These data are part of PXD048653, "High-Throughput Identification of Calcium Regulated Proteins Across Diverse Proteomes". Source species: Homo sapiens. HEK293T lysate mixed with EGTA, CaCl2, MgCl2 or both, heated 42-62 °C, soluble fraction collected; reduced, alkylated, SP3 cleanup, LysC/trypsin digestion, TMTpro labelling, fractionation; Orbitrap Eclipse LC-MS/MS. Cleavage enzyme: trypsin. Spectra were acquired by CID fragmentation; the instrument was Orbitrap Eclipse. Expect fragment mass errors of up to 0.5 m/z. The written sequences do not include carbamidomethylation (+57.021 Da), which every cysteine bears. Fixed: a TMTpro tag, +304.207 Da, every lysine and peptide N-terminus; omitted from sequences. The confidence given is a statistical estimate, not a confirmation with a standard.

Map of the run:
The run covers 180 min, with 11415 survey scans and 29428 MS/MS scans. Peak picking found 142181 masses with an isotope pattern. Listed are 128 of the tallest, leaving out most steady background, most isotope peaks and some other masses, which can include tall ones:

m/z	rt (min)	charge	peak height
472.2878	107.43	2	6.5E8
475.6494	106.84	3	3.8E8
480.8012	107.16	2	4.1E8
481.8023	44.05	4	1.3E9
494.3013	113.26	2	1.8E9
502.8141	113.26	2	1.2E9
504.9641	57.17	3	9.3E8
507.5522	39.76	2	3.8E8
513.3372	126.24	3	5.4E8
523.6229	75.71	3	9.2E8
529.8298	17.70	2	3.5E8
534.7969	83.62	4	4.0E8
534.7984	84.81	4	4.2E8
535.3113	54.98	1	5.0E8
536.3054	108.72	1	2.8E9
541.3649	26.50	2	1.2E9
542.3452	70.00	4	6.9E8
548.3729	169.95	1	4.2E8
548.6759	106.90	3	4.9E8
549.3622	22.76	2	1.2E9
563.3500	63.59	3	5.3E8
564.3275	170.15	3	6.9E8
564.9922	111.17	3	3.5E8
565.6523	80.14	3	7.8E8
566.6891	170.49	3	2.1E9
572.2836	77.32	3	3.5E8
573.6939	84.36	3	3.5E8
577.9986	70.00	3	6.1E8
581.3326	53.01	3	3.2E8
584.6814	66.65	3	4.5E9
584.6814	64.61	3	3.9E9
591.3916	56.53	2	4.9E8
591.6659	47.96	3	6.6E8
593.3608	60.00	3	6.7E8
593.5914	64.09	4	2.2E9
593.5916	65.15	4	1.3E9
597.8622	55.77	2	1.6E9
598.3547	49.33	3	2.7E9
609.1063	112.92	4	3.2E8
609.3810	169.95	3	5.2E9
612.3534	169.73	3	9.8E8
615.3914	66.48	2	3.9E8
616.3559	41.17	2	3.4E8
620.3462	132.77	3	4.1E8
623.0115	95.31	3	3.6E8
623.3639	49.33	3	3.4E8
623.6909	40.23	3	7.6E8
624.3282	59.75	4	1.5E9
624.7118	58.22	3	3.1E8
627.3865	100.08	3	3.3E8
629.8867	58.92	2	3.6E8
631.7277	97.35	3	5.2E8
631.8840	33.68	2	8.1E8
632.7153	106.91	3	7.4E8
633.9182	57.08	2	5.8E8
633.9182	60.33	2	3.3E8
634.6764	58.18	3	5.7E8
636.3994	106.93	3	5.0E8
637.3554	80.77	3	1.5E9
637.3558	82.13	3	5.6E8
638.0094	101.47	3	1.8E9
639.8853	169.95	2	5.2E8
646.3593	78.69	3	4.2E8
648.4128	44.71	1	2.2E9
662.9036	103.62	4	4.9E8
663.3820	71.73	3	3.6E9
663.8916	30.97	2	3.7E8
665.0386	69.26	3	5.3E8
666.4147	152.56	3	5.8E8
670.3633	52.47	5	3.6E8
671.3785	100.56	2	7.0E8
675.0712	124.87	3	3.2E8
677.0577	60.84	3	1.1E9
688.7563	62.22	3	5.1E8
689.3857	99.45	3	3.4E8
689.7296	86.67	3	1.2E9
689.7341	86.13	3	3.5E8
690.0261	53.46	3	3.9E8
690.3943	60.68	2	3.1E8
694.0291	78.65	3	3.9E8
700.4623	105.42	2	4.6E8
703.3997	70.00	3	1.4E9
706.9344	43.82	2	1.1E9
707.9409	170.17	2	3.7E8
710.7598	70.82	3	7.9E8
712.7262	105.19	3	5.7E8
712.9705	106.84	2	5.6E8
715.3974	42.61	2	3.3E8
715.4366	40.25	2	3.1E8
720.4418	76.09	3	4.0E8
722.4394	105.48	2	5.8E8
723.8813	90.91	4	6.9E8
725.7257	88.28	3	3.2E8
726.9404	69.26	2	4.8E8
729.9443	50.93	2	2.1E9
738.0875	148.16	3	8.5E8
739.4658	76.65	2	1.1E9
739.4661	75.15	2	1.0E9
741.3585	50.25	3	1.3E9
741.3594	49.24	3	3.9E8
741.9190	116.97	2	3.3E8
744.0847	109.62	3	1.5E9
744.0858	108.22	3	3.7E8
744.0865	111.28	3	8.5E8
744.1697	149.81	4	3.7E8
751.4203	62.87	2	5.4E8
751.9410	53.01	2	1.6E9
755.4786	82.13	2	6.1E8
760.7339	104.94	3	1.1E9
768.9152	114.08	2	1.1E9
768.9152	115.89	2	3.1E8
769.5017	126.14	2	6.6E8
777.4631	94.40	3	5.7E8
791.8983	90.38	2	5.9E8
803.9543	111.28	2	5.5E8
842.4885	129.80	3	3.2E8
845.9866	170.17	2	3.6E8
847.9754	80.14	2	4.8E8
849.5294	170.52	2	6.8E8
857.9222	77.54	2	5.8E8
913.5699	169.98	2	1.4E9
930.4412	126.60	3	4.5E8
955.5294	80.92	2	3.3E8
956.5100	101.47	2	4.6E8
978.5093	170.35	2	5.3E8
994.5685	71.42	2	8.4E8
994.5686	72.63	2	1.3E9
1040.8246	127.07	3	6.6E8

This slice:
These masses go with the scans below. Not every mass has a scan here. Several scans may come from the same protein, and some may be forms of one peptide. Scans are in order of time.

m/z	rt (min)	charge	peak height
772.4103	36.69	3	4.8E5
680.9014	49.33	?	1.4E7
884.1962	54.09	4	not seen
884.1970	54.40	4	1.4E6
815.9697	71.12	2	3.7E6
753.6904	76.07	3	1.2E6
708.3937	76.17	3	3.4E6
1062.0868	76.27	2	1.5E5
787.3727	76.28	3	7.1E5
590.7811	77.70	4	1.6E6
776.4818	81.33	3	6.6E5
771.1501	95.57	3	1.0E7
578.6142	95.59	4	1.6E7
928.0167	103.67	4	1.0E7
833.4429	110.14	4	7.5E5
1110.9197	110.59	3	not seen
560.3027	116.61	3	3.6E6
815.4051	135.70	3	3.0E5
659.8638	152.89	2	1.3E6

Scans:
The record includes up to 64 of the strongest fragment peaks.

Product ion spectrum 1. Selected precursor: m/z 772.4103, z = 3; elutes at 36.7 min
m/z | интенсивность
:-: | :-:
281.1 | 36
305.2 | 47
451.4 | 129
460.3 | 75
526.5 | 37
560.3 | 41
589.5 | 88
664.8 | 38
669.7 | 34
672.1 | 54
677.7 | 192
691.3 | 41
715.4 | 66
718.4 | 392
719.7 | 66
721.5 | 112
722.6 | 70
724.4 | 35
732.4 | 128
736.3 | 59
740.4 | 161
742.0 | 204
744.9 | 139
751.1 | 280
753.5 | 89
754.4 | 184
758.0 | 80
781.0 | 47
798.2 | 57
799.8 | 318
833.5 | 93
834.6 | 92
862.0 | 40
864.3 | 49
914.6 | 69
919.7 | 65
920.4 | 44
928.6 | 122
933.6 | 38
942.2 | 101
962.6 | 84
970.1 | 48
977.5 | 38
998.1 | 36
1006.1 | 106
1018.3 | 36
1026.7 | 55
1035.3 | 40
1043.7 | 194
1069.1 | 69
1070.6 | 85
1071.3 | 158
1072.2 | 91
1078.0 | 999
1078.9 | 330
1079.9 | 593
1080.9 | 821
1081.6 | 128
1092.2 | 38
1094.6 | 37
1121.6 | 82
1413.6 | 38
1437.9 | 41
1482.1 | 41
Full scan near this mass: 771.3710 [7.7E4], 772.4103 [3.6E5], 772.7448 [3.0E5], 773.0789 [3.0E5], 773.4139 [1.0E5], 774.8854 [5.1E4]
Assigned peaks: 460.3 y4, 589.5 y5, 718.4 y6, 833.5 y7, 962.6 y8, 798.2 y11 2+, 862.0 y12 2+, 942.2 y13 2+, 721.5 b3, 677.7 b6 2+, 799.8 b8 2+, 864.3 b9 2+, 928.6 b10 2+, 1071.3 b13 2+, 919.7 b10-H2O 2+, 970.1 b11-H2O 2+, 1026.7 b12-H2O 2+
ID: QCQISKEDEETLAR
Confidence: 0.99

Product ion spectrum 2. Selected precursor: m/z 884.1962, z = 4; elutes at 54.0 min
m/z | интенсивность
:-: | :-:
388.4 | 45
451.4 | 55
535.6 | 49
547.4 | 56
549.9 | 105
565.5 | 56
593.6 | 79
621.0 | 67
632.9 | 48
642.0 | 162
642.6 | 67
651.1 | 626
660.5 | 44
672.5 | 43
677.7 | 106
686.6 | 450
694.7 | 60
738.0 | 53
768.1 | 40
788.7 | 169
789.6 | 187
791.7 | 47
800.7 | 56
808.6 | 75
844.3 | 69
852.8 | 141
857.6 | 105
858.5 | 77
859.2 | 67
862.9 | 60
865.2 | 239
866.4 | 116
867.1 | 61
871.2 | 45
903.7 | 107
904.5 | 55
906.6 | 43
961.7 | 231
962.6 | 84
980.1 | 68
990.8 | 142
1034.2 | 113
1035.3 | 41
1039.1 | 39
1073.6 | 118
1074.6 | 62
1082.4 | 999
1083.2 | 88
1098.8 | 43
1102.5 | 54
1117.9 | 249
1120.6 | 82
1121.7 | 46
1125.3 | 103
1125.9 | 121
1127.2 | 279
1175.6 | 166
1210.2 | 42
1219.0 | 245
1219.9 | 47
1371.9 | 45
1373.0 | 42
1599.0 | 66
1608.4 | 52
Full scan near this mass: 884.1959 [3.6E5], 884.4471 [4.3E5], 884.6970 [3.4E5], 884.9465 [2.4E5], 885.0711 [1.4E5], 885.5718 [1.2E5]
Assigned peaks: 451.4 y1, 565.5 y2, 808.6 y4, 621.0 y5 2+, 738.0 y7 2+, 788.7 y8 2+, 1082.4 y13 2+, 1117.9 y14 2+, 1175.6 y15 2+, 1219.0 y16 2+, 660.5 b3, 789.6 b4, 961.7 b6, 549.9 b7 2+, 651.1 b9 2+, 686.6 b10 2+, 800.7 b12 2+, 865.2 b13 2+, 980.1 b15 2+, 906.6 b14-H2O 2+, 903.7 y10 2+ or b19-H2O 3+, 990.8 b21 3+ or y21-H2O 3+, 962.6 b6 M+1
ID: QNLEGDHSDAPMETETSFKNENK
Confidence: 0.99

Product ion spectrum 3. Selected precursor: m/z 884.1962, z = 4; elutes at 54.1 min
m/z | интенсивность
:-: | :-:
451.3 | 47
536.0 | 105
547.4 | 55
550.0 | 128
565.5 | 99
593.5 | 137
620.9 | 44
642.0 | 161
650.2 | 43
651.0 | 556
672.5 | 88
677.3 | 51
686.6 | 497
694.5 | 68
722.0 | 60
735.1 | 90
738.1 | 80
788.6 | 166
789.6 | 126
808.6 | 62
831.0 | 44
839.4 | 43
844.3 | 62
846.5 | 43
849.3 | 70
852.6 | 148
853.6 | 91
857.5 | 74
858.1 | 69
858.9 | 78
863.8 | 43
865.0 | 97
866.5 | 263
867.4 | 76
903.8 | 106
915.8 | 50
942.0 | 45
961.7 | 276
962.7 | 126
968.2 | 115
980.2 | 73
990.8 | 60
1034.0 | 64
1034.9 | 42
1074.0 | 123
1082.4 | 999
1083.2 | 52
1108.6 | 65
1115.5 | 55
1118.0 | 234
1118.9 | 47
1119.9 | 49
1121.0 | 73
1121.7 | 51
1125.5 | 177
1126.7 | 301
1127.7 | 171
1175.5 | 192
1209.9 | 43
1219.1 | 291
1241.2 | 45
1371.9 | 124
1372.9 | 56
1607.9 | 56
The same precursor as scan 2 and at about the same time. The peaks in common include that scan's y2, y4, y7 2+, y8 2+, y13 2+, y14 2+, y15 2+ and y16 2+.
Assigned peaks: 451.3 y1, 565.5 y2, 808.6 y4, 738.1 y7 2+, 788.6 y8 2+, 968.2 y11 2+, 1034.0 y12 2+, 1082.4 y13 2+, 722.0 y13 3+, 1118.0 y14 2+, 1175.5 y15 2+, 1219.1 y16 2+, 547.4 b2, 846.5 b5, 961.7 b6, 550.0 b7 2+, 593.5 b8 2+, 651.0 b9 2+, 1371.9 b10, 686.6 b10 2+, 735.1 b11 2+, 865.0 b13 2+, 915.8 b14 2+, 980.2 b15 2+, 1209.9 y16-H2O 2+, 903.8 y10 2+ or b19-H2O 3+, 1074.0 b17 2+ or y13-NH3 2+, 962.7 b6 M+1, 1372.9 b10 M+1
ID: QNLEGDHSDAPMETETSFKNENK
Confidence: 0.99

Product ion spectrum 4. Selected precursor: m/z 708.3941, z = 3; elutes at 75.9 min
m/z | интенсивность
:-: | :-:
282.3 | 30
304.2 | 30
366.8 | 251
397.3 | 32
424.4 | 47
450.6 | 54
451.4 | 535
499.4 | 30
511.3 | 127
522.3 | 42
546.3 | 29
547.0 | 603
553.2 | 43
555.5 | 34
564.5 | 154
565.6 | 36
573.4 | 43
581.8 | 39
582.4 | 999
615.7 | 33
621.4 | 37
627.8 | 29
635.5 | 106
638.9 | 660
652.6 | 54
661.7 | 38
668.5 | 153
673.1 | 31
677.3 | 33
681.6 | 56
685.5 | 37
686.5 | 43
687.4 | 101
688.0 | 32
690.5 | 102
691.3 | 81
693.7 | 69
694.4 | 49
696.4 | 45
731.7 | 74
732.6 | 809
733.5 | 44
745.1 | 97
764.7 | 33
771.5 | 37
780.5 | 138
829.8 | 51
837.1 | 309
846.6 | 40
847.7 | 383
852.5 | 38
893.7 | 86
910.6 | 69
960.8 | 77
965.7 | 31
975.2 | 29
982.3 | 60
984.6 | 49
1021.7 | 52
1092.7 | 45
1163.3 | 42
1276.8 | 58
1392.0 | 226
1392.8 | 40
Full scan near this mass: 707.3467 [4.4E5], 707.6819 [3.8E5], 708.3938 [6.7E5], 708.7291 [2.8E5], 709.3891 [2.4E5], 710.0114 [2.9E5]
Assigned peaks: 451.4 y1, 564.5 y2, 635.5 y3, 732.6 y4, 366.8 y4 2+, 847.7 y5, 424.4 y5 2+, 960.8 y6, 694.4 b3, 893.7 b5, 1021.7 b6, 511.3 b6 2+, 1092.7 b7, 547.0 b7 2+, 582.4 b8 2+, 1276.8 b9, 638.9 b9 2+, 1392.0 b10, 745.1 b11 2+, 837.1 b13 2+, 829.8 y5-H2O, 573.4 b8-H2O 2+, 687.4 b10-H2O 2+, 733.5 y4 M+1, 1392.8 b10 M+1
ID: EMEAQQAALDPALK
Confidence: 0.99

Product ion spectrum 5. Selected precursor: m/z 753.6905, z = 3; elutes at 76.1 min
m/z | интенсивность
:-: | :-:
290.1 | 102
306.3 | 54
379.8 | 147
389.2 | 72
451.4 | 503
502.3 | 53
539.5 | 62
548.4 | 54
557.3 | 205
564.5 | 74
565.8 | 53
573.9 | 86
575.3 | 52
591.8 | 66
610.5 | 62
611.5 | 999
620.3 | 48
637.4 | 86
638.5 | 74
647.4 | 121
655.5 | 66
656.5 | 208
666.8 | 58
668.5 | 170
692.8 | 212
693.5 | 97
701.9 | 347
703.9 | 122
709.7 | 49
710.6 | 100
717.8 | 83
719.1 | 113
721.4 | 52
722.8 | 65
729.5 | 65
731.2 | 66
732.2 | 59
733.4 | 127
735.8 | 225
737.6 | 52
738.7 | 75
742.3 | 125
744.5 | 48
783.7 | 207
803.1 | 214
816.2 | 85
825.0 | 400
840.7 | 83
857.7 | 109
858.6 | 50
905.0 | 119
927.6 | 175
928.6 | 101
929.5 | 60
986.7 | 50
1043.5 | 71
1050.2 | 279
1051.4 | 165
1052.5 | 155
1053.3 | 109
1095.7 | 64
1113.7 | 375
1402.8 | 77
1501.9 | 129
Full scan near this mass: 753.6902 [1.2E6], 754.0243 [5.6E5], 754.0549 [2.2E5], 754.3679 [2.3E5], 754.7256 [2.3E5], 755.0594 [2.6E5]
Assigned peaks: 451.4 y1, 611.5 y2, 306.3 y2 2+, 857.7 y4, 986.7 y5, 573.9 y6 2+, 710.6 y9 2+, 539.5 b2, 668.5 b3, 783.7 b4, 927.6 b6, 1113.7 b8, 557.3 b8 2+, 637.4 b9 2+, 1402.8 b10, 701.9 b10 2+, 1501.9 b11, 825.0 b12 2+, 905.0 b13 2+, 1095.7 b8-H2O, 548.4 b8-H2O 2+, 816.2 b12-H2O 2+, 840.7 b5 or y4-NH3, 858.6 y4 M+1, 928.6 b6 M+1
ID: SFEDGSGECEVFCK
Confidence: 0.99

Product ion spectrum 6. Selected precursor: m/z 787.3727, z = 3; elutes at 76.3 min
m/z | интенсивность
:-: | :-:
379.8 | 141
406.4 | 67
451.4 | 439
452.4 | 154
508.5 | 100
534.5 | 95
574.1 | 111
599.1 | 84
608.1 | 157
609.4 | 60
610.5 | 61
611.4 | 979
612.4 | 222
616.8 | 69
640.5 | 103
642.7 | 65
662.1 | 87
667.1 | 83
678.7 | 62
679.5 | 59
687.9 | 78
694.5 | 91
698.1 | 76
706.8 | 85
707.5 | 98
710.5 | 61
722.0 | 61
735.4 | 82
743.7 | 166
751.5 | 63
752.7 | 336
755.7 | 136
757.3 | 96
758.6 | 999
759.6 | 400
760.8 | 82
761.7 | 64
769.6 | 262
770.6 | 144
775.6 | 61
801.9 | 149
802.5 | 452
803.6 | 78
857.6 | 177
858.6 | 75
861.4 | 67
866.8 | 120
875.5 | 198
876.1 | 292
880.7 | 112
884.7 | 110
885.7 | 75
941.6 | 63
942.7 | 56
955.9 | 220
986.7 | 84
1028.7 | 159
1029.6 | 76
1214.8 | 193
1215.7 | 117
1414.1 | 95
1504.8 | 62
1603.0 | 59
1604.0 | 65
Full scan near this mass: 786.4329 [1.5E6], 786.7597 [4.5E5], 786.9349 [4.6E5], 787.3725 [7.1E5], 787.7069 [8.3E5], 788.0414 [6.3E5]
Against scan 5, this peptide measures about 101.05 Da heavier. Shared peaks include scan 5's y1, y2, y4, y5, y6 2+ and y9 2+. Moved by the same mass: scan 5's b2 to 640.5 (b3 here), b3 to 769.6 (b4 here), b4 to 884.7 (b5 here), b6 to 1028.7 (b7 here), b8 to 1214.8 (b9 here).
Assigned peaks: 451.4 y1, 611.4 y2, 758.6 y3, 379.8 y3 2+, 857.6 y4, 986.7 y5, 574.1 y6 2+, 667.1 y8 2+, 710.5 y9 2+, 406.4 b1, 640.5 b3, 769.6 b4, 884.7 b5, 941.6 b6, 1028.7 b7, 1214.8 b9, 608.1 b9 2+, 687.9 b10 2+, 752.7 b11 2+, 1603.0 b12, 801.9 b12 2+, 875.5 b13 2+, 955.9 b14 2+, 751.5 b4-H2O, 534.5 b8-H2O 2+, 599.1 b9-H2O 2+, 743.7 b11-H2O 2+, 452.4 y1 M+1, 612.4 y2 M+1, 759.6 y3 M+1, 770.6 b4 M+1, 858.6 y4 M+1, 885.7 b5 M+1, 1029.6 b7 M+1, 1215.7 b9 M+1, 1604.0 b12 M+1
ID: TSFEDGSGECEVFCK
Confidence: 0.99

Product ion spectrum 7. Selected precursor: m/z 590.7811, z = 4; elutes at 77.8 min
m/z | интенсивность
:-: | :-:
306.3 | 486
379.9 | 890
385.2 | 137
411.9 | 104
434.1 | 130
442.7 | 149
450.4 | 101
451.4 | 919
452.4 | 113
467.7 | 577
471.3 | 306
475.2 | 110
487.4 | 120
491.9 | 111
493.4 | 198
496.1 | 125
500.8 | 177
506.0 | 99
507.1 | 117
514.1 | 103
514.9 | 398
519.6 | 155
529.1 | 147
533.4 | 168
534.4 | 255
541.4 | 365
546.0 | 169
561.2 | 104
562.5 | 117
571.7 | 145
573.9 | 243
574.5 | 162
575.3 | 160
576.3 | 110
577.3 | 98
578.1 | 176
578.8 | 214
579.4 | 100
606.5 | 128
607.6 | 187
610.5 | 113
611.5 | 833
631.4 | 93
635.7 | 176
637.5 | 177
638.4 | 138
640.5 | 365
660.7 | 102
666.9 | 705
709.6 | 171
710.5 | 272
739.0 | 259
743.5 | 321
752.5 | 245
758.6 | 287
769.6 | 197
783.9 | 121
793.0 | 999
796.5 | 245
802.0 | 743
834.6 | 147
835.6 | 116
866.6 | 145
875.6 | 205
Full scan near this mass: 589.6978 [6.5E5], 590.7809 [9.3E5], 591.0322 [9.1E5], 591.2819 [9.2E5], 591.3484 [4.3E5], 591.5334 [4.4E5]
The same neutral mass as scan 6, at another charge, but 2 min later. The peaks in common include that scan's b12 2+, b13 2+, y1, y2, y3, y3 2+, y8 2+ and y9 2+.
Assigned peaks: 451.4 y1, 611.5 y2, 306.3 y2 2+, 758.6 y3, 379.9 y3 2+, 666.9 y8 2+, 710.5 y9 2+, 739.0 y10 2+, 796.5 y11 2+, 493.4 b2, 640.5 b3, 769.6 b4, 514.9 b7 2+, 802.0 b12 2+, 875.6 b13 2+, 743.5 b11-H2O 2+, 793.0 b12-H2O 2+, 866.6 b5-H2O or b13-H2O 2+, 452.4 y1 M+1
ID: TSFEDGSGECEVFCK
Confidence: 0.99

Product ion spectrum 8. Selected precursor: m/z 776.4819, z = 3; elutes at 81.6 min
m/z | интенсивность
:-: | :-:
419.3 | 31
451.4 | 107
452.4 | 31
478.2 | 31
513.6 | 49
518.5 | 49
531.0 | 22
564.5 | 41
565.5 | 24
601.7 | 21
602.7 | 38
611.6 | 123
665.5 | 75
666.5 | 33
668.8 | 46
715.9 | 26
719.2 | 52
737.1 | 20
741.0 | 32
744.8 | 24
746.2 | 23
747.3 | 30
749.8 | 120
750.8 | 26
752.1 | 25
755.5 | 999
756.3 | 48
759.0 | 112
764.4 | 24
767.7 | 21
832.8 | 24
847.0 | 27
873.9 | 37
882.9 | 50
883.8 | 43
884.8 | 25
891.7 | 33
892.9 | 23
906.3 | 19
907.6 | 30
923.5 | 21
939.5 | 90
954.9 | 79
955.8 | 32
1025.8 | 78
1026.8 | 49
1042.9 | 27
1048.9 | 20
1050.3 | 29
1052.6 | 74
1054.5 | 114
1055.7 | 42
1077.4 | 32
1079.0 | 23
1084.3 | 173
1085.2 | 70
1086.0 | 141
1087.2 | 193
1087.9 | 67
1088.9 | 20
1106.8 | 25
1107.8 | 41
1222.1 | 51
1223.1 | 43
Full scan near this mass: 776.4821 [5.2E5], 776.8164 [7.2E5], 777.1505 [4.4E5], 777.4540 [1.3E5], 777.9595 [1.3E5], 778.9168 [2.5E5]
Assigned peaks: 451.4 y1, 954.9 y3, 1025.8 y4, 1222.1 y6, 611.6 y6 2+, 719.2 y8 2+, 419.3 b1, 518.5 b2, 665.5 b3, 891.7 b5, 939.5 b12 2+, 452.4 y1 M+1, 666.5 b3 M+1, 892.9 b5 M+1, 955.8 y3 M+1, 1026.8 y4 M+1, 1223.1 y6 M+1
ID: NVM(ox)ILTNPVAAKK
Confidence: 0.99

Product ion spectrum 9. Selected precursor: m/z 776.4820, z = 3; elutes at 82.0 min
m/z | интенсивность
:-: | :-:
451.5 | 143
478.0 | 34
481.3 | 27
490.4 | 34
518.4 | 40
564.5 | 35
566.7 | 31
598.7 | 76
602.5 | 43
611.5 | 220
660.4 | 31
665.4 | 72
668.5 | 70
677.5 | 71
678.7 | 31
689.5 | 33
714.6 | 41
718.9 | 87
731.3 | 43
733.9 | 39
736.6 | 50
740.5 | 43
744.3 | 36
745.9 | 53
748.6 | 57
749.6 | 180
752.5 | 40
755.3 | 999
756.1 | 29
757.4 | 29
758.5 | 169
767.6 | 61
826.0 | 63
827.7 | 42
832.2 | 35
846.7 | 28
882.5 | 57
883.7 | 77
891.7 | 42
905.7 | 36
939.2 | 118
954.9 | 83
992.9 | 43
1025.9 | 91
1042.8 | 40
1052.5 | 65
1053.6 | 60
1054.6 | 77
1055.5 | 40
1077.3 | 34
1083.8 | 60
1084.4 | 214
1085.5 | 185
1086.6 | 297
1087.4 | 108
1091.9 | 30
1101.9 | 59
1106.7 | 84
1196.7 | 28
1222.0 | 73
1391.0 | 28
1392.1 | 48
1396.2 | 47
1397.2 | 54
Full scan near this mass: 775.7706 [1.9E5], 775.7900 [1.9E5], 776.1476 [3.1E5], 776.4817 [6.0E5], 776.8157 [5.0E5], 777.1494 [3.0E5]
The same precursor as scan 8 and at about the same time. Recurring here: scan 8's b5, b12 2+, y1, y3, y4, y6, y6 2+ and y8 2+.
Assigned peaks: 451.5 y1, 883.7 y2, 954.9 y3, 1025.9 y4, 1222.0 y6, 611.5 y6 2+, 718.9 y8 2+, 832.2 y10 2+, 905.7 y11 2+, 518.4 b2, 665.4 b3, 891.7 b5, 992.9 b6, 1106.7 b7, 939.2 b12 2+, 490.4 a2
ID: NVM(ox)ILTNPVAAKK
Confidence: 0.99

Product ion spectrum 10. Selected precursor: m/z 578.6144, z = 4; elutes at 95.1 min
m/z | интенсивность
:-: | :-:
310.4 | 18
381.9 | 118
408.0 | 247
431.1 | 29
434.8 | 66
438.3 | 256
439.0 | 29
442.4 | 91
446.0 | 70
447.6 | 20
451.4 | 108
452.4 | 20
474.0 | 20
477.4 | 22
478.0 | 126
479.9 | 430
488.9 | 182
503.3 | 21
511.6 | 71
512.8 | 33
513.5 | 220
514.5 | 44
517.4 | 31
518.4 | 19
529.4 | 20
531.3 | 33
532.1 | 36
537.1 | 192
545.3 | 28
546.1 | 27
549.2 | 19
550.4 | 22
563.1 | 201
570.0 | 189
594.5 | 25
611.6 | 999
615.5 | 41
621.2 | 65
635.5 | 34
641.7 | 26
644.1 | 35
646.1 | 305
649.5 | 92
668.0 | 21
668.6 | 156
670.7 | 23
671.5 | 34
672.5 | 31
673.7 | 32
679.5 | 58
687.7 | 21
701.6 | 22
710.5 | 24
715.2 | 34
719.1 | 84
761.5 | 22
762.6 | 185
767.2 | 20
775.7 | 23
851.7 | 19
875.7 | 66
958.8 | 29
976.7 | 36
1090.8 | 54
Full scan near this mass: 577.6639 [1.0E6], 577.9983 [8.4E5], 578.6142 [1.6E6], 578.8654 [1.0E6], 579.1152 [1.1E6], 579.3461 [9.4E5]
Relative to scan 8, the neutral mass is about 16.00 Da lighter. Shared peaks include scan 8's y1, y6 2+ and y8 2+. Moved by the same mass: scan 8's b3 to 649.5, b5 to 875.7.
Assigned peaks: 451.4 y1, 442.4 y2 2+, 478.0 y3 2+, 513.5 y4 2+, 563.1 y5 2+, 611.6 y6 2+, 668.6 y7 2+, 719.1 y8 2+, 775.7 y9 2+, 649.5 b3, 762.6 b4, 381.9 b4 2+, 875.7 b5, 976.7 b6, 488.9 b6 2+, 1090.8 b7, 546.1 b7 2+, 594.5 b8 2+, 644.1 b9 2+, 679.5 b10 2+, 715.2 b11 2+, 537.1 b7-H2O 2+, 479.9 y8 3+ or b6-H2O 2+, 452.4 y1 M+1
ID: NVMILTNPVAAKK
Confidence: 0.99

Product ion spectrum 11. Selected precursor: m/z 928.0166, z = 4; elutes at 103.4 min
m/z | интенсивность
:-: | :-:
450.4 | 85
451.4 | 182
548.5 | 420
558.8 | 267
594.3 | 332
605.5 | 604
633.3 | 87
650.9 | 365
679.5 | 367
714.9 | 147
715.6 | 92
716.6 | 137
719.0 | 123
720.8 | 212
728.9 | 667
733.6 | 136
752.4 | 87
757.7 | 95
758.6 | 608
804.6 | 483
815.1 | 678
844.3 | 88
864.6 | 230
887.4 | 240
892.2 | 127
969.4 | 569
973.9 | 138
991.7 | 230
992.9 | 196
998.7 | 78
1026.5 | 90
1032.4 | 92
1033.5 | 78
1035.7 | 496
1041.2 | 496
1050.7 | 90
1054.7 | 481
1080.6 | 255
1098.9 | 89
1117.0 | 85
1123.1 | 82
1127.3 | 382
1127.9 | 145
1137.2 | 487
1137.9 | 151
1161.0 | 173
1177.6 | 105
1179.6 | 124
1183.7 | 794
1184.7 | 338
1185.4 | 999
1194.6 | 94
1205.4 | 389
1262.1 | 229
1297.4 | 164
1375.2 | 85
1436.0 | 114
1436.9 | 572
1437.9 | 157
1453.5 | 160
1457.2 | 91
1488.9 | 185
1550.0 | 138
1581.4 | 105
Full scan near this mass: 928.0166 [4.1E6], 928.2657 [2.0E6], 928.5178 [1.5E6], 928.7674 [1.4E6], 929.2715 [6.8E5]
Assigned peaks: 451.4 y1, 548.5 y2, 605.5 y3, 733.6 y4, 804.6 y5, 1050.7 y7, 1179.6 y8, 1436.9 y10, 719.0 y10 2+, 1550.0 y11, 991.7 y12 2+, 1041.2 y13 2+, 1098.9 y14 2+, 1127.3 y15 2+, 1205.4 y17 2+, 1262.1 y18 2+, 1297.4 y19 2+, 594.3 b5 2+, 650.9 b6 2+, 679.5 b7 2+, 728.9 b8 2+, 757.7 b9 2+, 815.1 b10 2+, 864.6 b11 2+, 1080.6 b12 2+, 1137.2 b13 2+, 758.6 b13 3+, 1453.5 b18 2+, 969.4 b18 3+, 1488.9 b19 2+, 1035.7 b20 3+, 1581.4 b21 2+, 1054.7 b21 3+, 715.6 y4-H2O, 716.6 y4-NH3, 1032.4 y13-H2O 2+, 1437.9 y10 M+1
ID: YKSEALGVGDVKLPCEMDAQGPK
Confidence: 0.99

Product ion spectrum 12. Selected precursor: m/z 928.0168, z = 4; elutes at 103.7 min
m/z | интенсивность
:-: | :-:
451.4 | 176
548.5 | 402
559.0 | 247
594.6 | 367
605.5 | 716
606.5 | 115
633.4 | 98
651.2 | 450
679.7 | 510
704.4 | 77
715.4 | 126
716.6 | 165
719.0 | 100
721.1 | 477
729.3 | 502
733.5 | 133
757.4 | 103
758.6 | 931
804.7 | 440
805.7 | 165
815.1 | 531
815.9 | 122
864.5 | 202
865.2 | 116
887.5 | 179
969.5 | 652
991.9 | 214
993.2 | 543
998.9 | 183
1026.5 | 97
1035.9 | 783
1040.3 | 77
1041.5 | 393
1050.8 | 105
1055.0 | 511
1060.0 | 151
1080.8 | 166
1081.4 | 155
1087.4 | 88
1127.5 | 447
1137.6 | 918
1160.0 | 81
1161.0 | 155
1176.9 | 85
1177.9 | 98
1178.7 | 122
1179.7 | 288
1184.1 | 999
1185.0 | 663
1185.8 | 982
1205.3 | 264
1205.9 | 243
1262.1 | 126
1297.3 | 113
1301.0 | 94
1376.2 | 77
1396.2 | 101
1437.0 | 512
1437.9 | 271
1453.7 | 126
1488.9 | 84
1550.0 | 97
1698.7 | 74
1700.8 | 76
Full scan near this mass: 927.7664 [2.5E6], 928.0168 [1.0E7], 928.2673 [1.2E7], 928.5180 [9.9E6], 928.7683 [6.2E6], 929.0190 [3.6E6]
The same precursor as scan 11 and at about the same time. Shared peaks include that scan's y10 2+, y11, y12 2+, y13 2+, y15 2+, y17 2+, y18 2+ and y19 2+.
Assigned peaks: 451.4 y1, 548.5 y2, 605.5 y3, 733.5 y4, 804.7 y5, 1050.8 y7, 1179.7 y8, 1437.0 y10, 719.0 y10 2+, 1550.0 y11, 991.9 y12 2+, 1041.5 y13 2+, 1127.5 y15 2+, 1205.3 y17 2+, 1262.1 y18 2+, 1297.3 y19 2+, 559.0 b4 2+, 594.6 b5 2+, 1301.0 b6, 651.2 b6 2+, 679.7 b7 2+, 729.3 b8 2+, 815.1 b10 2+, 864.5 b11 2+, 1080.8 b12 2+, 721.1 b12 3+, 1137.6 b13 2+, 758.6 b13 3+, 1185.8 b14 2+, 887.5 b16 3+, 1396.2 b17 2+, 1453.7 b18 2+, 969.5 b18 3+, 1488.9 b19 2+, 993.2 b19 3+, 1035.9 b20 3+, 1055.0 b21 3+, 716.6 y4-NH3, 1176.9 y16 2+ or b14-H2O 2+, 606.5 y3 M+1, 805.7 y5 M+1, 1437.9 y10 M+1
ID: YKSEALGVGDVKLPCEMDAQGPK
Confidence: 0.99

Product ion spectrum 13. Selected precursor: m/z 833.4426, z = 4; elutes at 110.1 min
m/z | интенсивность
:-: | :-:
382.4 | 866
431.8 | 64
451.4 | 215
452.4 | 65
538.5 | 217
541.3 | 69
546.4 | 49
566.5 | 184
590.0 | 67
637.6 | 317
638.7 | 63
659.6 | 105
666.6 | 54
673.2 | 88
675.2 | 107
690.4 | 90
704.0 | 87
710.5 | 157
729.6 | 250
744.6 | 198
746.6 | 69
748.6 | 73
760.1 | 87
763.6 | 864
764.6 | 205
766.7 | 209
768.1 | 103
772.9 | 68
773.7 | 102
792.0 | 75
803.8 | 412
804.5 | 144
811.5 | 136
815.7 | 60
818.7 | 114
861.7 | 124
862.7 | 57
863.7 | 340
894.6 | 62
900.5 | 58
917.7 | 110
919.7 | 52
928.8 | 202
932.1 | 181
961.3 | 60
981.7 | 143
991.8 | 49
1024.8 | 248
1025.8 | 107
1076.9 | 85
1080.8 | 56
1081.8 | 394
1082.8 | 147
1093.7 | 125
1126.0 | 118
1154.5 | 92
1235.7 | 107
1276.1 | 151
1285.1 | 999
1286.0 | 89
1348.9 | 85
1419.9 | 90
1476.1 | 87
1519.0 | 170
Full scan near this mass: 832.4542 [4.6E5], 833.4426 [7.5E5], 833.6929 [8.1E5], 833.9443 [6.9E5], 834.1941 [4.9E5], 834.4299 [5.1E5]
Assigned peaks: 451.4 y1, 538.5 y2, 666.6 y3, 763.6 y4, 382.4 y4 2+, 704.0 y11 2+, 768.1 y12 2+, 818.7 y13 2+, 928.8 y15 2+, 1126.0 y19 2+, 1154.5 y20 2+, 546.4 b2, 659.6 b3, 861.7 b5, 1024.8 b6, 1081.8 b7, 590.0 b8 2+, 1476.1 b11, 991.8 b16 2+, 1285.1 b22 2+, 919.7 y15-H2O 2+, 729.6 b4-NH3, 452.4 y1 M+1, 764.6 y4 M+1, 1025.8 b6 M+1, 1082.8 b7 M+1
ID: QLLSDYGPPSLGYTQGTGNSQVPQSK
Confidence: 0.99

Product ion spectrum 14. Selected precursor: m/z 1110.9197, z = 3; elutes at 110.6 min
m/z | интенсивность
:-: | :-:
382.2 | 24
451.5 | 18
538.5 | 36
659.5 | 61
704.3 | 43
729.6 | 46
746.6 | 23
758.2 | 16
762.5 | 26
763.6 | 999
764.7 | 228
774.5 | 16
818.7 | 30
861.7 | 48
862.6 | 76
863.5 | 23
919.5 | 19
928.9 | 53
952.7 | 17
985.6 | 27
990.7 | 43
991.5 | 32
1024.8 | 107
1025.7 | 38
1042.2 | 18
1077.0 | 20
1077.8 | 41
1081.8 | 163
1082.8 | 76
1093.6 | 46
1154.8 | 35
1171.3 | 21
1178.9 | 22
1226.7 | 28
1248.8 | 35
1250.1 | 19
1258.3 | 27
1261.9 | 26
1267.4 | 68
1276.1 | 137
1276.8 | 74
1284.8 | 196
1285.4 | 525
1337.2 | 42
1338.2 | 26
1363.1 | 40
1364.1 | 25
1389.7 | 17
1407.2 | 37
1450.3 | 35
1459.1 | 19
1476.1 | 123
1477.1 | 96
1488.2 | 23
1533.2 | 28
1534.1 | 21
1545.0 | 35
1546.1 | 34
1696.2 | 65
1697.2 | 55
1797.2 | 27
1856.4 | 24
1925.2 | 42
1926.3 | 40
Same neutral mass as scan 13, at another charge and at about the same time. The peaks in common include that scan's b6, b7, b11, y1, y2, y4, y13 2+ and y15 2+.
Assigned peaks: 451.5 y1, 538.5 y2, 763.6 y4, 862.6 y5, 990.7 y6, 1077.8 y7, 1248.8 y9, 818.7 y13 2+, 928.9 y15 2+, 659.5 b3, 861.7 b5, 1024.8 b6, 1081.8 b7, 1178.9 b8, 1476.1 b11, 1533.2 b12, 1696.2 b13, 1797.2 b14, 1925.2 b15, 1171.3 b20 2+, 729.6 b4-NH3, 1276.1 b22-H2O 2+ or b9, 764.7 y4 M+1, 863.5 y5 M+1, 991.5 y6 M+1, 1025.7 b6 M+1, 1082.8 b7 M+1, 1477.1 b11 M+1, 1534.1 b12 M+1, 1697.2 b13 M+1, 1926.3 b15 M+1
ID: QLLSDYGPPSLGYTQGTGNSQVPQSK
Confidence: 0.99

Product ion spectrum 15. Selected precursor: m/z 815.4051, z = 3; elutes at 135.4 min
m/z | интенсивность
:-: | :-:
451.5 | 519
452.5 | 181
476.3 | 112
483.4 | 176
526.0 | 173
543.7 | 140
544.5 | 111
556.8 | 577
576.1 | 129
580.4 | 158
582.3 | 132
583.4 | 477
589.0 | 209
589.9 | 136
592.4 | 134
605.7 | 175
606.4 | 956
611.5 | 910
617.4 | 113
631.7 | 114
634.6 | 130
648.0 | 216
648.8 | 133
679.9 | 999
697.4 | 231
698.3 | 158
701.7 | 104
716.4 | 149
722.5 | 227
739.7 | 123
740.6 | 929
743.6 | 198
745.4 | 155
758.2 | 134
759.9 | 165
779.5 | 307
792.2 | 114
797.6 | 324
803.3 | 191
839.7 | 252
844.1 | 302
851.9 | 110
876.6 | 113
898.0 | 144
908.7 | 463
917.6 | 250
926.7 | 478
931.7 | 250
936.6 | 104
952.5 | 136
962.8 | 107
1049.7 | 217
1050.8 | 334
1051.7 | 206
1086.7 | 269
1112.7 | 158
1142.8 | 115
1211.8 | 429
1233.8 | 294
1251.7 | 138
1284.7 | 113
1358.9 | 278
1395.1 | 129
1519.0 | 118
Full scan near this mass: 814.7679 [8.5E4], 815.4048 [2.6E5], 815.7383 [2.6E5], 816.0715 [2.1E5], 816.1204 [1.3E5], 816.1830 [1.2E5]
Assigned peaks: 451.5 y1, 611.5 y2, 740.6 y3, 839.7 y4, 926.7 y5, 1086.7 y6, 1233.8 y7, 617.4 y7 2+, 931.7 y13 2+, 583.4 b2, 779.5 b4, 908.7 b5, 1112.7 b7, 556.8 b7 2+, 1211.8 b8, 606.4 b8 2+, 1358.9 b9, 679.9 b9 2+, 917.6 b13 2+, 844.1 b12-H2O 2+
ID: FMPVEGM(ox)VFCSVECK
Confidence: 0.95

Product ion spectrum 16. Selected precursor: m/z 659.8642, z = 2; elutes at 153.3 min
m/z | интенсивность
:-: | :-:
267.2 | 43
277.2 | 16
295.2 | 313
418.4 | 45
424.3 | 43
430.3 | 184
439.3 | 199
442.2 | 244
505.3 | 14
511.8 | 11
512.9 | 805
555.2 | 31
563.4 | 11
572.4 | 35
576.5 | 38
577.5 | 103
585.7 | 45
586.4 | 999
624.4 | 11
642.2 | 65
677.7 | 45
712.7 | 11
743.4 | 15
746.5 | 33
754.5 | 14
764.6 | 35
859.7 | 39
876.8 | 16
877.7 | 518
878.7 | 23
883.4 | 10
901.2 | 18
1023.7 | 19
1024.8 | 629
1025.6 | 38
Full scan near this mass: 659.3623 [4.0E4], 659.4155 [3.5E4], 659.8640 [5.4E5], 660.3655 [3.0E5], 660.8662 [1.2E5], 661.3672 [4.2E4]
Assigned peaks: 295.2 y2, 442.2 y3, 555.2 y4, 418.4 b1, 576.5 b3, 677.7 b4, 764.6 b5, 877.7 b6, 1024.8 b7, 424.3 y3-H2O, 746.5 b5-H2O, 859.7 b6-H2O, 878.7 b6 M+1, 1025.6 b7 M+1
ID: ISATSIFFE
Confidence: 0.99

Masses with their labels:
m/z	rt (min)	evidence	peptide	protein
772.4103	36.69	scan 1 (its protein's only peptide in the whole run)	QCQISKEDEETLAR	CWF19L1 (rests on one peptide)
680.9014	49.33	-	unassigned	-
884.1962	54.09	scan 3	QNLEGDHSDAPMETETSFKNENK	HSPA4L
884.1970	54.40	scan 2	QNLEGDHSDAPMETETSFKNENK	HSPA4L
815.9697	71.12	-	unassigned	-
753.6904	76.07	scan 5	SFEDGSGECEVFCK	HSPA4L
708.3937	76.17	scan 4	EMEAQQAALDPALK	CUX1
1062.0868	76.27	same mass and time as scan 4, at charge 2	EMEAQQAALDPALK	CUX1
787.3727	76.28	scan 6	TSFEDGSGECEVFCK	HSPA4L
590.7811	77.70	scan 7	TSFEDGSGECEVFCK	HSPA4L
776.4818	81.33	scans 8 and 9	NVM(ox)ILTNPVAAKK	TES
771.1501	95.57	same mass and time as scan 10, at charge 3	NVMILTNPVAAKK	TES
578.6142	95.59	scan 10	NVMILTNPVAAKK	TES
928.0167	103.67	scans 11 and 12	YKSEALGVGDVKLPCEMDAQGPK	TES
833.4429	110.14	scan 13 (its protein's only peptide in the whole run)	QLLSDYGPPSLGYTQGTGNSQVPQSK	CDK2AP1 (rests on one peptide)
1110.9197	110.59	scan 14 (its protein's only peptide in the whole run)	QLLSDYGPPSLGYTQGTGNSQVPQSK	CDK2AP1 (rests on one peptide)
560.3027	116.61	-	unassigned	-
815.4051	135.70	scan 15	FMPVEGM(ox)VFCSVECK	TES
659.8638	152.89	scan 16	ISATSIFFE	SHMT2 (or a close relative)

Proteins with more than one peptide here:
- Scans 2, 3, 5, 6 and 7: 3 peptides of Heat shock 70 kDa protein 4L (HSPA4L, O95757). These scans cover residues 408-422 and 501-523 of its 839 residues.
- Scans 8, 9, 10, 11, 12 and 15: 3 peptides of Testin (TES, Q9UGI8). These scans cover residues 90-102, 182-204 and 403-417 of its 421 residues.